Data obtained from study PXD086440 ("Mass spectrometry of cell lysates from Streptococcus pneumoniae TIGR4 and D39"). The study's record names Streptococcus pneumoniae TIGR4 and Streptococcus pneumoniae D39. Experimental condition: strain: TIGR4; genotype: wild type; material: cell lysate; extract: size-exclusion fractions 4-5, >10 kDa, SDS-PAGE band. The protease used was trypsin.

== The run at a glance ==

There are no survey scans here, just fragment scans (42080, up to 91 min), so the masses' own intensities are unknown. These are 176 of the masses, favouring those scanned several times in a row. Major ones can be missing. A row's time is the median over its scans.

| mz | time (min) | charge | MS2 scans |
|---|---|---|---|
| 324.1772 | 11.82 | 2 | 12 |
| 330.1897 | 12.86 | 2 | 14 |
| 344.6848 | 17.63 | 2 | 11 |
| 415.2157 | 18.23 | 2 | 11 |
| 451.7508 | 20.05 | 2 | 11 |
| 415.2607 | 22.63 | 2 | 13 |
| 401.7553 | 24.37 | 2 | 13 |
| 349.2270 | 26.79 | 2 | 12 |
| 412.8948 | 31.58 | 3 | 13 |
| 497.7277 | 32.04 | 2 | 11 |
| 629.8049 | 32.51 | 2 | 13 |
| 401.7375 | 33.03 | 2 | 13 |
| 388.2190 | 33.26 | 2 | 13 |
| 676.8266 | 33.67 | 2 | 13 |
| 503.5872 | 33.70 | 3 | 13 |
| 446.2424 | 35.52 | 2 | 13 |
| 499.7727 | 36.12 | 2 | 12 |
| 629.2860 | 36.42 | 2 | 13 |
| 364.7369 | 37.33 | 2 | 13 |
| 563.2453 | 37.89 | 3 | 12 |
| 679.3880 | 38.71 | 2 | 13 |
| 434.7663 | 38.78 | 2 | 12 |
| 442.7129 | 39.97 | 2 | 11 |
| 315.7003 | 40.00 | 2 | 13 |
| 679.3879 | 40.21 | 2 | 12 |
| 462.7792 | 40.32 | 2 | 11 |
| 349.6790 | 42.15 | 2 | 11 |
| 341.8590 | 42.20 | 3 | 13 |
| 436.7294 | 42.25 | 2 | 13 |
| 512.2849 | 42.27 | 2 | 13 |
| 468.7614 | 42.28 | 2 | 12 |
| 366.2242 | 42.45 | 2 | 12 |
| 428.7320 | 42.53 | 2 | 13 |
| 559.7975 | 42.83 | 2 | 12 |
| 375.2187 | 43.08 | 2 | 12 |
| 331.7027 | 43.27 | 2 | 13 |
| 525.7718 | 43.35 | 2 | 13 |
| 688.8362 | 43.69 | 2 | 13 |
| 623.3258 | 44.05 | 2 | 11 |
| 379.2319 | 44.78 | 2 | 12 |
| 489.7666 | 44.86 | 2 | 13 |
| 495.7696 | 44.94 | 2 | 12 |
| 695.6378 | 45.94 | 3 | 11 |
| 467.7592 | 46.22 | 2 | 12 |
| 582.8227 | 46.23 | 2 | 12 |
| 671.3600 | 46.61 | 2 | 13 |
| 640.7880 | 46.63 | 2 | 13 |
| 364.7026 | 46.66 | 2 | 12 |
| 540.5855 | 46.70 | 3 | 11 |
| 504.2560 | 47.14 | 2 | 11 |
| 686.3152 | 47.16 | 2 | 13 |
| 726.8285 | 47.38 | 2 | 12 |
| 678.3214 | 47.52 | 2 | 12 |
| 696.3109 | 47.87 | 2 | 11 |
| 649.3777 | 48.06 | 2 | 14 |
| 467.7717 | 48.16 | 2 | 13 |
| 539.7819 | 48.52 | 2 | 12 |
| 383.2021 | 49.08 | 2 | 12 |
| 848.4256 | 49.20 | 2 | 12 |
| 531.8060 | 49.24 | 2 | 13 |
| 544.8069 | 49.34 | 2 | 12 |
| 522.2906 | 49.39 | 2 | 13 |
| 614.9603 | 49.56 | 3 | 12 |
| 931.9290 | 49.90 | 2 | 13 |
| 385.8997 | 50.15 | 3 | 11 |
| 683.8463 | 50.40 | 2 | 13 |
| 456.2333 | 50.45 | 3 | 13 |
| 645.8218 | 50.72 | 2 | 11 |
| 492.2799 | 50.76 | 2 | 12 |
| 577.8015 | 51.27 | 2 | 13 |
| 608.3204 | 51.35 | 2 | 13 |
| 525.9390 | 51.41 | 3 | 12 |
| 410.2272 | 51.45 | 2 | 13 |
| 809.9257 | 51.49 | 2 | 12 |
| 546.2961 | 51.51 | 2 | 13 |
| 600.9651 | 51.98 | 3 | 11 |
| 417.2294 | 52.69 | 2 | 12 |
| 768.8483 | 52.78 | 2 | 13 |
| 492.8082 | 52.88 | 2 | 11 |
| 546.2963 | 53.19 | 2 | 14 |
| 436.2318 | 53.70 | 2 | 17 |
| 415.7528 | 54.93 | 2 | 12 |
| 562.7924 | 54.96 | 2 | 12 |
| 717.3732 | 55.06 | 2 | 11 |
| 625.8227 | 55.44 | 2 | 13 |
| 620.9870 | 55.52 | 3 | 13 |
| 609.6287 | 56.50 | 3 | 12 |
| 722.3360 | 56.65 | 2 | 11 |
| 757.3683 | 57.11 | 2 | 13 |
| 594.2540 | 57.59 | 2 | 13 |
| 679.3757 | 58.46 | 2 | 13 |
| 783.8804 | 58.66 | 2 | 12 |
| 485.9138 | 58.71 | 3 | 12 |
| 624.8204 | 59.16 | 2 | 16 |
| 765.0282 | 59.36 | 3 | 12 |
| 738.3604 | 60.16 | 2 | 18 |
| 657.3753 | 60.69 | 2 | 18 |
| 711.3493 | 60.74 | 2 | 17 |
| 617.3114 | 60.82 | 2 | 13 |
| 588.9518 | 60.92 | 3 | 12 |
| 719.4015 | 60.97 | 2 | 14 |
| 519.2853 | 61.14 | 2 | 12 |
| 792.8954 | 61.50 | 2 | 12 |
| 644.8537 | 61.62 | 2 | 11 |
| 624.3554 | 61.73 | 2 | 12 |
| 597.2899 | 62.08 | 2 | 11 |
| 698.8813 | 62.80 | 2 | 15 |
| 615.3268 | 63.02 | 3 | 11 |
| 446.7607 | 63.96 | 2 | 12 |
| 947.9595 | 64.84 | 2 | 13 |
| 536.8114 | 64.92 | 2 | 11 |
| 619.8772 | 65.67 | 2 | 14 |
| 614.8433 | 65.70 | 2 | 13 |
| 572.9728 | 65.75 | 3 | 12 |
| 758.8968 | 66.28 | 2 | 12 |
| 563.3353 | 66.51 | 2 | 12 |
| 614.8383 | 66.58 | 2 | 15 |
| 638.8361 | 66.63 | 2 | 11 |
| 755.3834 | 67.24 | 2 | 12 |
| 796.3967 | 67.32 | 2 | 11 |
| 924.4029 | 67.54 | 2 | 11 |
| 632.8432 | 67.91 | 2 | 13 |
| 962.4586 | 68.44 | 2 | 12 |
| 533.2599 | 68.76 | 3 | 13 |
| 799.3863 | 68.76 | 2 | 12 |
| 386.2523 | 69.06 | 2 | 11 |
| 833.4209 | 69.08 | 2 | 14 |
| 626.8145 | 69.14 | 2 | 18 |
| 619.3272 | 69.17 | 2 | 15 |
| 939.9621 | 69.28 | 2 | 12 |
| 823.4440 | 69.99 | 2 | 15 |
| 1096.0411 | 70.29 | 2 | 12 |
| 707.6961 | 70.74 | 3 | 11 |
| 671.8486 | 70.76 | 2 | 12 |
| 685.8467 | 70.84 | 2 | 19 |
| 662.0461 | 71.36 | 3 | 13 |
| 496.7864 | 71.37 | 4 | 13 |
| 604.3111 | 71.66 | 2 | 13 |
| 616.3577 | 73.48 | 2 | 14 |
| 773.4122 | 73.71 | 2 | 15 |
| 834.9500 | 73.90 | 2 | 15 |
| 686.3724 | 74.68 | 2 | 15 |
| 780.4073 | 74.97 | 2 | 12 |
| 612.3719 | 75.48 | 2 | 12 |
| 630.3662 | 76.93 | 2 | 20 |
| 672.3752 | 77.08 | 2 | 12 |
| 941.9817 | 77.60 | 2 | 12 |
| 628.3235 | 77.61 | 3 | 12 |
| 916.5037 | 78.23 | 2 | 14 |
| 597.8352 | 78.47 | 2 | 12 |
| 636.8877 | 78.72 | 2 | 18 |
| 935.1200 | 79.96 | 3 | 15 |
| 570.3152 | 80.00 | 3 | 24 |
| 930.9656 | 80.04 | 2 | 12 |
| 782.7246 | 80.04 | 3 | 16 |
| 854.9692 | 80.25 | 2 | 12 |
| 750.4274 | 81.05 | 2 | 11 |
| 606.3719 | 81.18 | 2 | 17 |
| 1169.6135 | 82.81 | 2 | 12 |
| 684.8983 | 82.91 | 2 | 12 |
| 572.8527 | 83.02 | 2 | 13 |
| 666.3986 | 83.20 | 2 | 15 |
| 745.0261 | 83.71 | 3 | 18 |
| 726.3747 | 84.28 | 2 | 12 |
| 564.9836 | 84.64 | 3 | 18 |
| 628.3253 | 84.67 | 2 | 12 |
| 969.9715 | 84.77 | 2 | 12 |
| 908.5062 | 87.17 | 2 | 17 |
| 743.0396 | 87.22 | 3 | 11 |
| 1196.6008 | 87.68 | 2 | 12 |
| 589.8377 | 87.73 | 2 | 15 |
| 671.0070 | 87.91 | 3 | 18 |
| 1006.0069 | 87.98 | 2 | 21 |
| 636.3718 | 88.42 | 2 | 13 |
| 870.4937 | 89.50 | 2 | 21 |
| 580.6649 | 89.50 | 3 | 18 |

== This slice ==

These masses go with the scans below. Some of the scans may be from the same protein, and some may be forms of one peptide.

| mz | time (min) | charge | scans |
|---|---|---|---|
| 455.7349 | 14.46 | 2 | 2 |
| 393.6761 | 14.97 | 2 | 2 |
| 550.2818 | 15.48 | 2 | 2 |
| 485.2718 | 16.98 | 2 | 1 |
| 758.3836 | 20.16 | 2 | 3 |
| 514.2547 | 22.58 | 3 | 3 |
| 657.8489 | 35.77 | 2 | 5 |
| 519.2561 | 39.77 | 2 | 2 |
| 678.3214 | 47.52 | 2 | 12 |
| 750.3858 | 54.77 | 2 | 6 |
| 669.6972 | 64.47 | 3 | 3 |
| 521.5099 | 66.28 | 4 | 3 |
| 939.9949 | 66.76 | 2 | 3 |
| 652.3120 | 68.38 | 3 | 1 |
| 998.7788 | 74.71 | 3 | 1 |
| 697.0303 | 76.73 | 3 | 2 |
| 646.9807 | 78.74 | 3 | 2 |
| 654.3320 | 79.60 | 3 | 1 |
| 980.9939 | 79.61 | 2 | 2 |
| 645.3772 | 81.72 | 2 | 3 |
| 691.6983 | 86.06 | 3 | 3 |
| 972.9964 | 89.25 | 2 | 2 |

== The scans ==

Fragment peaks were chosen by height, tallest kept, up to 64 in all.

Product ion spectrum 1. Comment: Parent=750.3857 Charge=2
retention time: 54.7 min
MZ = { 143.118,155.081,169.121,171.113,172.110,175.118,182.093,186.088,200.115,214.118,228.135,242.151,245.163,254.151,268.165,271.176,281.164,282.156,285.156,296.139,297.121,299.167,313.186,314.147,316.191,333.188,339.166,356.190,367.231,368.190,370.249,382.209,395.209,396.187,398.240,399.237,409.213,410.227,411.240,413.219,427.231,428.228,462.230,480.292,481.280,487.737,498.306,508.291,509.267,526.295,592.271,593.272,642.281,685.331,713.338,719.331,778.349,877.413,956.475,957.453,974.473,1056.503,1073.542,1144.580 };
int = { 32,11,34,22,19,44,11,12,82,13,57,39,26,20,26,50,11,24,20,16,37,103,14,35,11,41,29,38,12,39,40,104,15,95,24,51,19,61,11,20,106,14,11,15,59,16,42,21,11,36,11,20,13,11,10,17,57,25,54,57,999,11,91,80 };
Interpretation: GGIQAVPVGQMEASR
P(correct): 0.99
Marked peaks: 143.12 [int. GI-CO], 171.11 [int. GI], 175.12 [y1], 186.09 [int. GQ], 228.14 [b3], 242.15 [int. IQ], 254.15 [int. PVG], 268.17 [int. AVP], 285.16 [int. VGQ], 313.19 [int. IQA], 333.19 [y3], 339.17 [b4-NH3], 356.19 [b4], 367.23 [int. AVPV], 382.21 [int. PVGQ], 399.24 [a5], 409.21 [b5-H2O], 427.23 [b5], 462.23 [y4], 487.74 [y9²⁺], 498.31 [a6], 508.29 [b6-H2O], 509.27 [b6-NH3], 526.30 [b6], 593.27 [y5], 778.35 [y7], 877.41 [y8], 956.48 [y9-H2O], 957.45 [y9-NH3], 974.47 [y9], 1056.50 [y10-NH3], 1073.54 [y10], 1144.58 [y11]

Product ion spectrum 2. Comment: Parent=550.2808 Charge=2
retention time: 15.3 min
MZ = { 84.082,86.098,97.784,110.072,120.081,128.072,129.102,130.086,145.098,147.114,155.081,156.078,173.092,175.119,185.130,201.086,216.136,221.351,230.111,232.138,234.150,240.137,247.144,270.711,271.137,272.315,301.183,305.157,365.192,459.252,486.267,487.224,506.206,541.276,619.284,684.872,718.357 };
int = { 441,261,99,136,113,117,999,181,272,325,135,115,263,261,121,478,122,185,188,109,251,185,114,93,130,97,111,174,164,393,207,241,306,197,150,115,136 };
Interpretation: no reliable match

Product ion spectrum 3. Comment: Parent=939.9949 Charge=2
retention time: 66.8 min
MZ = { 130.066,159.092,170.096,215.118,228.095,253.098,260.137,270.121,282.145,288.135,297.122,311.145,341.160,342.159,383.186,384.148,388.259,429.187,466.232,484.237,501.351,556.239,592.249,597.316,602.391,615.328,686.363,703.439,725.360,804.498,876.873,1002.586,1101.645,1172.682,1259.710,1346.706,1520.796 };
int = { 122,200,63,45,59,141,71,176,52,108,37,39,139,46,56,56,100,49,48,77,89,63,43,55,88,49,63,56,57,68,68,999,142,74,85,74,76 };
Interpretation: WTASSSSAVPTTTTLAGLK
P(correct): 0.99
Marked peaks: 159.09 [imm W], 260.14 [a2], 270.12 [b2-H2O], 288.14 [b2], 341.16 [b3-H2O], 388.26 [y4], 602.39 [y6], 703.44 [y7], 804.50 [y8], 1002.59 [y10], 1101.65 [y11], 1172.68 [y12], 1259.71 [y13], 1520.80 [y16]

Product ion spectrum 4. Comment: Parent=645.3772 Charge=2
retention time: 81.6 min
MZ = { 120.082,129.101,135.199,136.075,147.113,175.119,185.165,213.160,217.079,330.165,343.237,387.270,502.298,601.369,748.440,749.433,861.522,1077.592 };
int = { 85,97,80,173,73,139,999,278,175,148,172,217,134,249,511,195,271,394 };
Interpretation: VISEIFVDVIR
P(correct): 0.99
Marked peaks: 120.08 [imm F], 175.12 [y1], 185.17 [a2], 213.16 [b2], 330.17 [int. ISE], 387.27 [y3], 502.30 [y4], 601.37 [y5], 748.44 [y6], 861.52 [y7], 1077.59 [y9]

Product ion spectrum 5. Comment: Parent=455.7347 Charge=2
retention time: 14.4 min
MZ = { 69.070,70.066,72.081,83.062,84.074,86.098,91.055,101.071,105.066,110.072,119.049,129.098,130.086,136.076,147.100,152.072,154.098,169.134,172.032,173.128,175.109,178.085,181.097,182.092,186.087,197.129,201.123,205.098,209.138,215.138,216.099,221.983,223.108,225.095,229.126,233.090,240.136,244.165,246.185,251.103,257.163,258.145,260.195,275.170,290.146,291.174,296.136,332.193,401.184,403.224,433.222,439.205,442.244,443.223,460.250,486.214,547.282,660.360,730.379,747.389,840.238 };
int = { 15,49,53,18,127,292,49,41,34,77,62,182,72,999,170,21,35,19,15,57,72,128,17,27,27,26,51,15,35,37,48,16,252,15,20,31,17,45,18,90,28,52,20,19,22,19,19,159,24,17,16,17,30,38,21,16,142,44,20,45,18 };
Interpretation: YSISQGQK
P(correct): 0.99
Marked peaks: 86.10 [imm L/I], 101.07 [imm Q], 130.09 [y1-NH3], 136.08 [imm Y], 173.13 [int. SI-CO], 186.09 [int. QG], 201.12 [int. SI], 216.10 [int. SQ], 223.11 [a2], 233.09 [b2-H2O], 251.10 [b2], 258.15 [y2-NH3], 275.17 [y2], 332.19 [y3], 443.22 [y4-NH3], 460.25 [y4], 547.28 [y5], 660.36 [y6], 730.38 [y7-NH3], 747.39 [y7]

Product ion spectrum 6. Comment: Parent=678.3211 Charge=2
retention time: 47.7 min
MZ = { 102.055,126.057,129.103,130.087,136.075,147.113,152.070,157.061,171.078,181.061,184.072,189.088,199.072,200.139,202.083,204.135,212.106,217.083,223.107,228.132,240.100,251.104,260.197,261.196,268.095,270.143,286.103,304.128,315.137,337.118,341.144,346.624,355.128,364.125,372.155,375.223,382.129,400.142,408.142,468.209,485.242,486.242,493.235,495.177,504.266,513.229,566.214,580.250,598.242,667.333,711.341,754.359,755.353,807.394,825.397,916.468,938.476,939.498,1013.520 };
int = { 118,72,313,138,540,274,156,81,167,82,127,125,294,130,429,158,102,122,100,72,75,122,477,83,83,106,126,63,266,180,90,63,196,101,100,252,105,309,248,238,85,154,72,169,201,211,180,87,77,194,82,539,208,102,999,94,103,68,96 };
Interpretation: ESSNIASYEDLK
P(correct): 0.99
Marked peaks: 102.06 [a1], 129.10 [y1-H2O], 130.09 [y1-NH3], 136.08 [imm Y], 147.11 [y1], 184.07 [int. SN-H2O], 189.09 [a2], 199.07 [b2-H2O], 202.08 [int. SN], 217.08 [b2], 223.11 [int. SY-CO], 251.10 [int. SY], 260.20 [y2], 286.10 [b3-H2O], 375.22 [y3], 400.14 [b4-H2O], 408.14 [int. YED], 504.27 [y4], 513.23 [b5-H2O], 667.33 [y5], 754.36 [y6], 807.39 [y7-H2O], 825.40 [y7], 938.48 [y8]

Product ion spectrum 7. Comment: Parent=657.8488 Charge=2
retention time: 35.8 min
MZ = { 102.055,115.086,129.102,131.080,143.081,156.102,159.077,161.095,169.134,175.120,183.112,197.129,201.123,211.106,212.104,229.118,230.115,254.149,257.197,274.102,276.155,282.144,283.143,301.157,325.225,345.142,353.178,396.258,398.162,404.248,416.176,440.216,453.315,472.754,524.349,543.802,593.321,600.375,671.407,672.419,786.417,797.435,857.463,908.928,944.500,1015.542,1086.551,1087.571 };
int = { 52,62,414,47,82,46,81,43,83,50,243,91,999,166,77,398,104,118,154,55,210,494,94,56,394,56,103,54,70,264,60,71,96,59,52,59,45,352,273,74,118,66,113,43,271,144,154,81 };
Interpretation: EVAASADAPVKKE
P(correct): 0.99
Marked peaks: 102.06 [a1], 115.09 [int. AA-CO], 131.08 [int. AS-CO], 143.08 [int. AA], 159.08 [int. AS], 169.13 [int. PV-CO], 197.13 [int. PV], 201.12 [a2], 211.11 [b2-H2O], 212.10 [int. AAS-H2O], 229.12 [b2], 230.12 [int. AAS], 257.20 [int. KK], 274.10 [int. SAD], 276.16 [y2], 282.14 [b3-H2O], 345.14 [int. ASAD], 353.18 [b4-H2O], 396.26 [int. APVK], 404.25 [y3], 440.22 [b5-H2O], 453.32 [int. PVKK], 472.75 [y9²⁺], 543.80 [y11²⁺], 593.32 [y12²⁺], 600.38 [y5], 671.41 [y6], 857.46 [y8], 944.50 [y9], 1015.54 [y10]

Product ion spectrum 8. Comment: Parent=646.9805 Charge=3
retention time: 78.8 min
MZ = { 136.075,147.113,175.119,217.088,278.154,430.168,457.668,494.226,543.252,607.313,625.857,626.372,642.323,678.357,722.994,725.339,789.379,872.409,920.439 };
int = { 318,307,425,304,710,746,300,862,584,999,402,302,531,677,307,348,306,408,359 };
Interpretation: YEHLVTEFNQALSEMK
P(correct): 0.98
Marked peaks: 136.08 [imm Y], 147.11 [y1], 278.15 [y2], 430.17 [b3], 494.23 [y4], 543.25 [b4], 607.31 [y5], 642.32 [b5], 678.36 [y6], 789.38 [y7-NH3], 872.41 [b7], 920.44 [y8]

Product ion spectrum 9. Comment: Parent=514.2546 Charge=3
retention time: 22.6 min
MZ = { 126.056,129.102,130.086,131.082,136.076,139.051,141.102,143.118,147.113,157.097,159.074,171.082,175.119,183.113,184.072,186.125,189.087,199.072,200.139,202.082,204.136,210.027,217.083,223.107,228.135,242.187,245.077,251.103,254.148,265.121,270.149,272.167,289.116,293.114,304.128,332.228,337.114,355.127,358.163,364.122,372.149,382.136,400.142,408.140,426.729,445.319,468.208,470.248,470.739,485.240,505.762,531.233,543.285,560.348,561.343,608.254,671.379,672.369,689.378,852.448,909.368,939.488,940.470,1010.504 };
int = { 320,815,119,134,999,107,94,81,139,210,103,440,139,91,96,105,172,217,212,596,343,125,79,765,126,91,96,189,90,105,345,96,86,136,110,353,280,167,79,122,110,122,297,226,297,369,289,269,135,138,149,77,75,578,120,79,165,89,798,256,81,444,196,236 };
Compared with scan 6, this peptide measures about 185.11 Da heavier. The peaks in common include that scan's b2 and y1. Moved by the same mass: that scan's y2 to 445.32 (y4 here), y3 to 560.35 (y5 here), y4 to 689.38 (y6 here), y5 to 852.45 (y7 here), y6 to 939.49 (y8 here).
Interpretation: ESSNIASYEDLKGK
P(correct): 0.99
Marked peaks: 129.10 [y1-H2O], 130.09 [y1-NH3], 136.08 [imm Y], 147.11 [y1], 184.07 [int. SN-H2O], 186.13 [y2-H2O], 189.09 [a2], 199.07 [b2-H2O], 200.14 [int. NI-CO], 202.08 [int. SN], 204.14 [y2], 217.08 [b2], 223.11 [int. SY-CO], 228.14 [int. NI], 242.19 [int. LK], 245.08 [int. ED], 251.10 [int. SY], 265.12 [int. YE-CO], 289.12 [int. SSN], 293.11 [int. YE], 332.23 [y3], 358.16 [int. EDL], 400.14 [b4-H2O], 408.14 [int. YED], 426.73 [y7²⁺], 445.32 [y4], 470.25 [y8²⁺], 505.76 [y9²⁺], 531.23 [b5], 560.35 [y5], 671.38 [y6-H2O], 672.37 [y6-NH3], 689.38 [y6], 852.45 [y7], 939.49 [y8], 1010.50 [y9]

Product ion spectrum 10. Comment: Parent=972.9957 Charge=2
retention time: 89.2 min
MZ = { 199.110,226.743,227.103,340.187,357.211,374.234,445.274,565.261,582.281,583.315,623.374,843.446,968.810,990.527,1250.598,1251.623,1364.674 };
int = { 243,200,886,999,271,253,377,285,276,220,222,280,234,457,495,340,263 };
Interpretation: GANPELIEMFNNGLANLK
P(correct): 0.90
Marked peaks: 357.21 [y3-NH3], 374.23 [y3], 445.27 [y4], 565.26 [b6-NH3], 582.28 [b6], 843.45 [y8], 990.53 [y9], 1250.60 [y11]

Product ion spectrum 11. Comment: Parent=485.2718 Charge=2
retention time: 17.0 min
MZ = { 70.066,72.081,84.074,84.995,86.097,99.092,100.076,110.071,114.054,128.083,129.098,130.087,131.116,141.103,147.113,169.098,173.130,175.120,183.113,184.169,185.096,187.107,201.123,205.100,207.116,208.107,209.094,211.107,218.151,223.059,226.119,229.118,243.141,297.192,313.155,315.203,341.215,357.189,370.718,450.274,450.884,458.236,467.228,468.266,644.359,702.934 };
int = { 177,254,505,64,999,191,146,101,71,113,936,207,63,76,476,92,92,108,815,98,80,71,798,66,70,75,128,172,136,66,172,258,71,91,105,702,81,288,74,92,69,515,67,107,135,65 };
Interpretation: unidentified

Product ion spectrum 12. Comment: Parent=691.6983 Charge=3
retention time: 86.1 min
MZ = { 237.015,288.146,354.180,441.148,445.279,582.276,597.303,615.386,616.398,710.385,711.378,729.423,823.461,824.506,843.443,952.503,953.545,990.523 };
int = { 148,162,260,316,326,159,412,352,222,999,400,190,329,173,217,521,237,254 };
Against scan 10, this peptide measures about 128.10 Da heavier. Recurring here: that scan's y4 and y9. Shifted by that mass: scan 10's b6 to 710.39 (b7 here).
Interpretation: KGANPELIEMFNNGLANLK
P(correct): 0.90
Marked peaks: 354.18 [b4-NH3], 445.28 [y4], 597.30 [b6], 615.39 [y6], 710.39 [b7], 729.42 [y7], 823.46 [b8], 843.44 [y15-NH3²⁺], 952.50 [b9], 990.52 [y9]

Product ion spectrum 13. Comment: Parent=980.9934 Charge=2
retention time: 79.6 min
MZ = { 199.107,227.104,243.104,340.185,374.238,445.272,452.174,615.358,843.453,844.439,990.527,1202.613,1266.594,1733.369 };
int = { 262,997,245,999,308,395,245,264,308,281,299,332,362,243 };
Compared with scan 10, this peptide measures about 16.00 Da heavier. Recurring here: scan 10's y3, y4, y8 and y9. Moved by the same mass: scan 10's y11 to 1266.59.
Interpretation: GANPELIEM[+15.9949]FNNGLANLK
P(correct): 0.90
Marked peaks: 243.10 [b3], 340.19 [int. PEL], 374.24 [y3], 445.27 [y4], 452.17 [b5-NH3], 843.45 [y8], 990.53 [y9], 1266.59 [y11]

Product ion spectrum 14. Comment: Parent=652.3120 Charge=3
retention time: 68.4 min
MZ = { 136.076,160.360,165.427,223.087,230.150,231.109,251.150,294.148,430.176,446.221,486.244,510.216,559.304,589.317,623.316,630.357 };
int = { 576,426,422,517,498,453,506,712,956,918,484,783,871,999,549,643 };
Relative to scan 8, this peptide measures about 15.99 Da heavier. Recurring here: scan 8's b3. Shifted by that mass: scan 8's y2 to 294.15, y4 to 510.22, y5 to 623.32.
Interpretation: YEHLVTEFNQALSEM[+15.9949]K
P(correct): 0.90
Marked peaks: 136.08 [imm Y], 230.15 [y2-CH4SO], 294.15 [y2], 430.18 [b3], 446.22 [y4-CH4SO], 510.22 [y4], 623.32 [y5]

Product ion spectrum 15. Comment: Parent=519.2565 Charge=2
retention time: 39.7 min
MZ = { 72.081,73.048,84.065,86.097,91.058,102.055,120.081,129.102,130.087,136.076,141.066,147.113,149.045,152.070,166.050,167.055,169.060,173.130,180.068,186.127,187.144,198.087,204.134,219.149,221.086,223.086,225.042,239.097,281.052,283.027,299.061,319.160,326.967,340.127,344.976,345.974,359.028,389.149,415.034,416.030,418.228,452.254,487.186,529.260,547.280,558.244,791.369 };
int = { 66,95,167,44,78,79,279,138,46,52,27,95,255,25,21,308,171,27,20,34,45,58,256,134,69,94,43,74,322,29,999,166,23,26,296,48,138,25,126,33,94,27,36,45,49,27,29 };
Interpretation: TRAKM[+15.9949]DGDK
P(correct): 0.40
Alternative assignments: another sequence or form (0.60)
Marked peaks: 129.10 [y1-H2O], 130.09 [y1-NH3], 147.11 [y1], 319.16 [y3]

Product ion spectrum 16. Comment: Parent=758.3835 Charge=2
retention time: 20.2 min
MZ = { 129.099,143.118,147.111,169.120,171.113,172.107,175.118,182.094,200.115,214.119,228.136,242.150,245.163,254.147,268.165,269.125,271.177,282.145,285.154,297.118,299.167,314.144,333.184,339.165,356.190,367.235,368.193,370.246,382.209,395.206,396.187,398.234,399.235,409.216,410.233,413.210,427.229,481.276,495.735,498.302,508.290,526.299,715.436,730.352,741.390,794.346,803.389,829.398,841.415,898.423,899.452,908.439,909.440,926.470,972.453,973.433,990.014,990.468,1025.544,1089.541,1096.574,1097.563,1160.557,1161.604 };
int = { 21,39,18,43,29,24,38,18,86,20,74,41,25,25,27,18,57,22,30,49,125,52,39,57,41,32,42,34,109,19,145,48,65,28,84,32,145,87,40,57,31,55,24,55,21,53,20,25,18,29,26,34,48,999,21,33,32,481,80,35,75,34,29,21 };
Compared with scan 1, this peptide measures about 16.00 Da heavier. Recurring here: that scan's b3, b4, b5, b6, y1 and y3. Moved by the same mass, divided by the ion's charge: that scan's y7 to 794.35, y9 to 990.47, y9²⁺ to 495.74, y10 to 1089.54, y11 to 1160.56.
Interpretation: GGIQAVPVGQM[+15.9949]EASR
P(correct): 0.99
Marked peaks: 175.12 [y1], 228.14 [b3], 254.15 [int. PVG], 268.17 [int. AVP], 285.15 [int. VGQ], 333.18 [y3], 339.17 [b4-NH3], 356.19 [b4], 367.24 [int. AVPV], 382.21 [int. PVGQ], 399.24 [a5], 409.22 [b5-H2O], 427.23 [b5], 495.74 [y9²⁺], 498.30 [a6], 508.29 [b6-H2O], 526.30 [b6], 730.35 [y7-CH4SO], 794.35 [y7], 926.47 [y9-CH4SO], 972.45 [y9-H2O], 973.43 [y9-NH3], 990.47 [y9], 1089.54 [y10], 1096.57 [y11-CH4SO], 1160.56 [y11]

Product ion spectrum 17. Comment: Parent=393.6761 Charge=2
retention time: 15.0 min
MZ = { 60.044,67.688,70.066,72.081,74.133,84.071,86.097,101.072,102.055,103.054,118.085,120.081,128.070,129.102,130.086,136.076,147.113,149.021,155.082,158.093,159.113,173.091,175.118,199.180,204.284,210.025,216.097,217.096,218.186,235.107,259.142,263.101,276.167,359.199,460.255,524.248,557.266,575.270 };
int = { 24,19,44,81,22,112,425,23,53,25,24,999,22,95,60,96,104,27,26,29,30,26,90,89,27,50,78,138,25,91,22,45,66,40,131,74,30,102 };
Interpretation: not identified

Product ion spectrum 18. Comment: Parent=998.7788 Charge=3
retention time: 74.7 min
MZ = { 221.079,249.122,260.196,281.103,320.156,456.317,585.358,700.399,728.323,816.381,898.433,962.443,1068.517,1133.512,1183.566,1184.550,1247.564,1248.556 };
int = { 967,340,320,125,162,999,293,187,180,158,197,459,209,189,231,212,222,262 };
Interpretation: TFADGSSM[+15.9949]YDSLNTGAIDAVM[+15.9949]DDEPVLK
P(correct): 0.90
Marked peaks: 249.12 [b2], 260.20 [y2], 320.16 [b3], 456.32 [y4], 585.36 [y5], 700.40 [y6], 962.44 [y8], 1247.56 [y11], 1248.56 [y11 13C]

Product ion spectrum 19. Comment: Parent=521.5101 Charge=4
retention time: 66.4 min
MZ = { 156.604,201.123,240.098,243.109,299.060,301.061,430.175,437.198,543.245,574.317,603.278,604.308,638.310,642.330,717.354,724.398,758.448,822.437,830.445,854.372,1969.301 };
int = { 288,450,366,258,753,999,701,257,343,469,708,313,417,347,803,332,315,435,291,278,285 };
Compared with scan 8, this peptide measures about 144.09 Da heavier. Shared peaks include that scan's b3 and b5. Moved by the same mass: that scan's y4 to 638.31 (y5 here), y6 to 822.44 (y7 here).
Interpretation: YEHLVTEFNQALSEM[+15.9949]KK
P(correct): 0.90
Marked peaks: 430.18 [b3], 574.32 [y5-CH4SO], 638.31 [y5], 642.33 [b5], 822.44 [y7]

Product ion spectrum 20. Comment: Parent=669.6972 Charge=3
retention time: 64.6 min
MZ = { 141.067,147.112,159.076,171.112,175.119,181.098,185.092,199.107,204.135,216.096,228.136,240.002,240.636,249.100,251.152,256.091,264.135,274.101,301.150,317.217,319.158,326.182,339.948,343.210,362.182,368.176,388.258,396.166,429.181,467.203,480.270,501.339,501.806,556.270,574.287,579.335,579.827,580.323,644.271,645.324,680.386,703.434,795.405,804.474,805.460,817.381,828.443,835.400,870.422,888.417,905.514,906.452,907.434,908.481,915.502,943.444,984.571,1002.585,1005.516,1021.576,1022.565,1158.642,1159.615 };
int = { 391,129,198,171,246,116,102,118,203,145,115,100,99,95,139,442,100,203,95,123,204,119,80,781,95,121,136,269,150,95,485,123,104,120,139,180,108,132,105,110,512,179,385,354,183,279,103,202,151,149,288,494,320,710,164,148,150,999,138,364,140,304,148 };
Relative to scan 3, this peptide measures about 128.09 Da heavier. Shared peaks include scan 3's y4, y7 and y10.
Interpretation: KWTASSSSAVPTTTTLAGLK
P(correct): 0.99
Marked peaks: 147.11 [y1], 317.22 [y3], 343.21 [y7-H2O²⁺], 388.26 [y4], 501.34 [y5], 574.29 [b5], 703.43 [y7], 804.47 [y8], 817.38 [b8-H2O], 835.40 [b8], 888.42 [b9-H2O], 905.51 [y9], 984.57 [y10-H2O], 1002.59 [y10], 1005.52 [b10]
Further peaks fit a co-eluting peptide: GTDASQYQHLLDTVHPAR (3+, m/z 670.33): 159.08 [b2], 175.12 [y1], 274.10 [b3], 480.27 [y4], 579.34 [y5], 680.39 [y6], 795.41 [y7], 1021.58 [y9], 1158.64 [y10]

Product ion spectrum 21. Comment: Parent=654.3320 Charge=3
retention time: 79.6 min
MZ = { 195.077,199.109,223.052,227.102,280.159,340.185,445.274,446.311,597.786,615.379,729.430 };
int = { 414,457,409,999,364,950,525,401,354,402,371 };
Compared with scan 12, this peptide measures about 112.10 Da lighter. The peaks in common include scan 12's y4, y6 and y7.
Interpretation: GANPELIEM[+15.9949]FNNGLANLK
P(correct): 0.60
Alternative assignments: another sequence or form (0.40)
Marked peaks: 340.19 [int. PEL], 445.27 [y4], 615.38 [y6], 729.43 [y7]

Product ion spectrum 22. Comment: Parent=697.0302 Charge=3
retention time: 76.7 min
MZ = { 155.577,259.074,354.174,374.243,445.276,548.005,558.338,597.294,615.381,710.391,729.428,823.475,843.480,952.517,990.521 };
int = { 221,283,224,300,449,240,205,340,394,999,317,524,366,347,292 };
Relative to scan 12, this peptide measures about 16.00 Da heavier. Shared peaks include scan 12's b6, b7, b8, b9, y4, y6, y7 and y9.
Interpretation: KGANPELIEM[+15.9949]FNNGLANLK
P(correct): 0.99
Marked peaks: 354.17 [b4-NH3], 374.24 [y3], 445.28 [y4], 597.29 [b6], 615.38 [y6], 710.39 [b7], 729.43 [y7], 823.48 [b8], 843.48 [y8], 952.52 [b9], 990.52 [y9]

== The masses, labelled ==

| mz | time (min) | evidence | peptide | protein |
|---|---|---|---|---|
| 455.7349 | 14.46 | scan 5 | YSISQGQK | Amino acid ABC transporter, amino acid-binding protein/permease protein (A0A0H2ZPN9) |
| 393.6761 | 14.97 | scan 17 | no label | - |
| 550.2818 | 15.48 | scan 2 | no label | - |
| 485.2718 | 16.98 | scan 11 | no label | - |
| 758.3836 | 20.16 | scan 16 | GGIQAVPVGQM[+15.9949]EASR | Amino acid ABC transporter, amino acid-binding protein/permease protein (A0A0H2ZPN9) |
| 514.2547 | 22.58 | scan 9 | ESSNIASYEDLKGK | Amino acid ABC transporter, amino acid-binding protein/permease protein (A0A0H2ZPN9) |
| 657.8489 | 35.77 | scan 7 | EVAASADAPVKKE | DUF4231 domain-containing protein (A0A0H2ZND7) |
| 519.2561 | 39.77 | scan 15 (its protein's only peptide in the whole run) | TRAKM[+15.9949]DGDK (only a guess) | Lj965 prophage protein (A0A4J2D1R8), if the peptide is right (rests on one peptide) |
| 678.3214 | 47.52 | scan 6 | ESSNIASYEDLK | Amino acid ABC transporter, amino acid-binding protein/permease protein (A0A0H2ZPN9) |
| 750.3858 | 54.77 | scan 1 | GGIQAVPVGQMEASR | Amino acid ABC transporter, amino acid-binding protein/permease protein (A0A0H2ZPN9) |
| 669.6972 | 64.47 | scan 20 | KWTASSSSAVPTTTTLAGLK | Amino acid ABC transporter, amino acid-binding protein/permease protein (A0A0H2ZPN9) |
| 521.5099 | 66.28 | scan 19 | YEHLVTEFNQALSEM[+15.9949]KK | Amino acid ABC transporter, amino acid-binding protein/permease protein (A0A0H2ZPN9) |
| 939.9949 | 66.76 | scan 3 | WTASSSSAVPTTTTLAGLK | Amino acid ABC transporter, amino acid-binding protein/permease protein (A0A0H2ZPN9) |
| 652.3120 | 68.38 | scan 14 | YEHLVTEFNQALSEM[+15.9949]K | Amino acid ABC transporter, amino acid-binding protein/permease protein (A0A0H2ZPN9) |
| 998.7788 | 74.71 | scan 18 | TFADGSSM[+15.9949]YDSLNTGAIDAVM[+15.9949]DDEPVLK | Amino acid ABC transporter, amino acid-binding protein/permease protein (A0A0H2ZPN9) |
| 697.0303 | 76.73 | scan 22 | KGANPELIEM[+15.9949]FNNGLANLK | Amino acid ABC transporter, amino acid-binding protein/permease protein (A0A0H2ZPN9) |
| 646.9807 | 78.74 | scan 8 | YEHLVTEFNQALSEMK | Amino acid ABC transporter, amino acid-binding protein/permease protein (A0A0H2ZPN9) |
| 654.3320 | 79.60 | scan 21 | GANPELIEM[+15.9949]FNNGLANLK (uncertain) | Amino acid ABC transporter, amino acid-binding protein/permease protein (A0A0H2ZPN9), if the peptide is right |
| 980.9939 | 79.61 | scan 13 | GANPELIEM[+15.9949]FNNGLANLK | Amino acid ABC transporter, amino acid-binding protein/permease protein (A0A0H2ZPN9) |
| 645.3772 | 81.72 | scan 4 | VISEIFVDVIR | Amino acid ABC transporter, amino acid-binding protein/permease protein (A0A0H2ZPN9) |
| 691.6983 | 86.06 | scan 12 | KGANPELIEMFNNGLANLK | Amino acid ABC transporter, amino acid-binding protein/permease protein (A0A0H2ZPN9) |
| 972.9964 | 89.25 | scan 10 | GANPELIEMFNNGLANLK | Amino acid ABC transporter, amino acid-binding protein/permease protein (A0A0H2ZPN9) |

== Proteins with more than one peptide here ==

- Scans 1, 3, 4, 5, 6, 8, 9, 10, 12, 13, 14, 16, 18, 19, 20 and 22: 12 peptides of Amino acid ABC transporter, amino acid-binding protein/permease protein (SPD_1098, A0A0H2ZPN9). These scans cover residues 216-232, 242-261, 361-374, 401-436, 455-473, 552-562 and 615-629 of its 721 residues. Scan 21 may belong here too.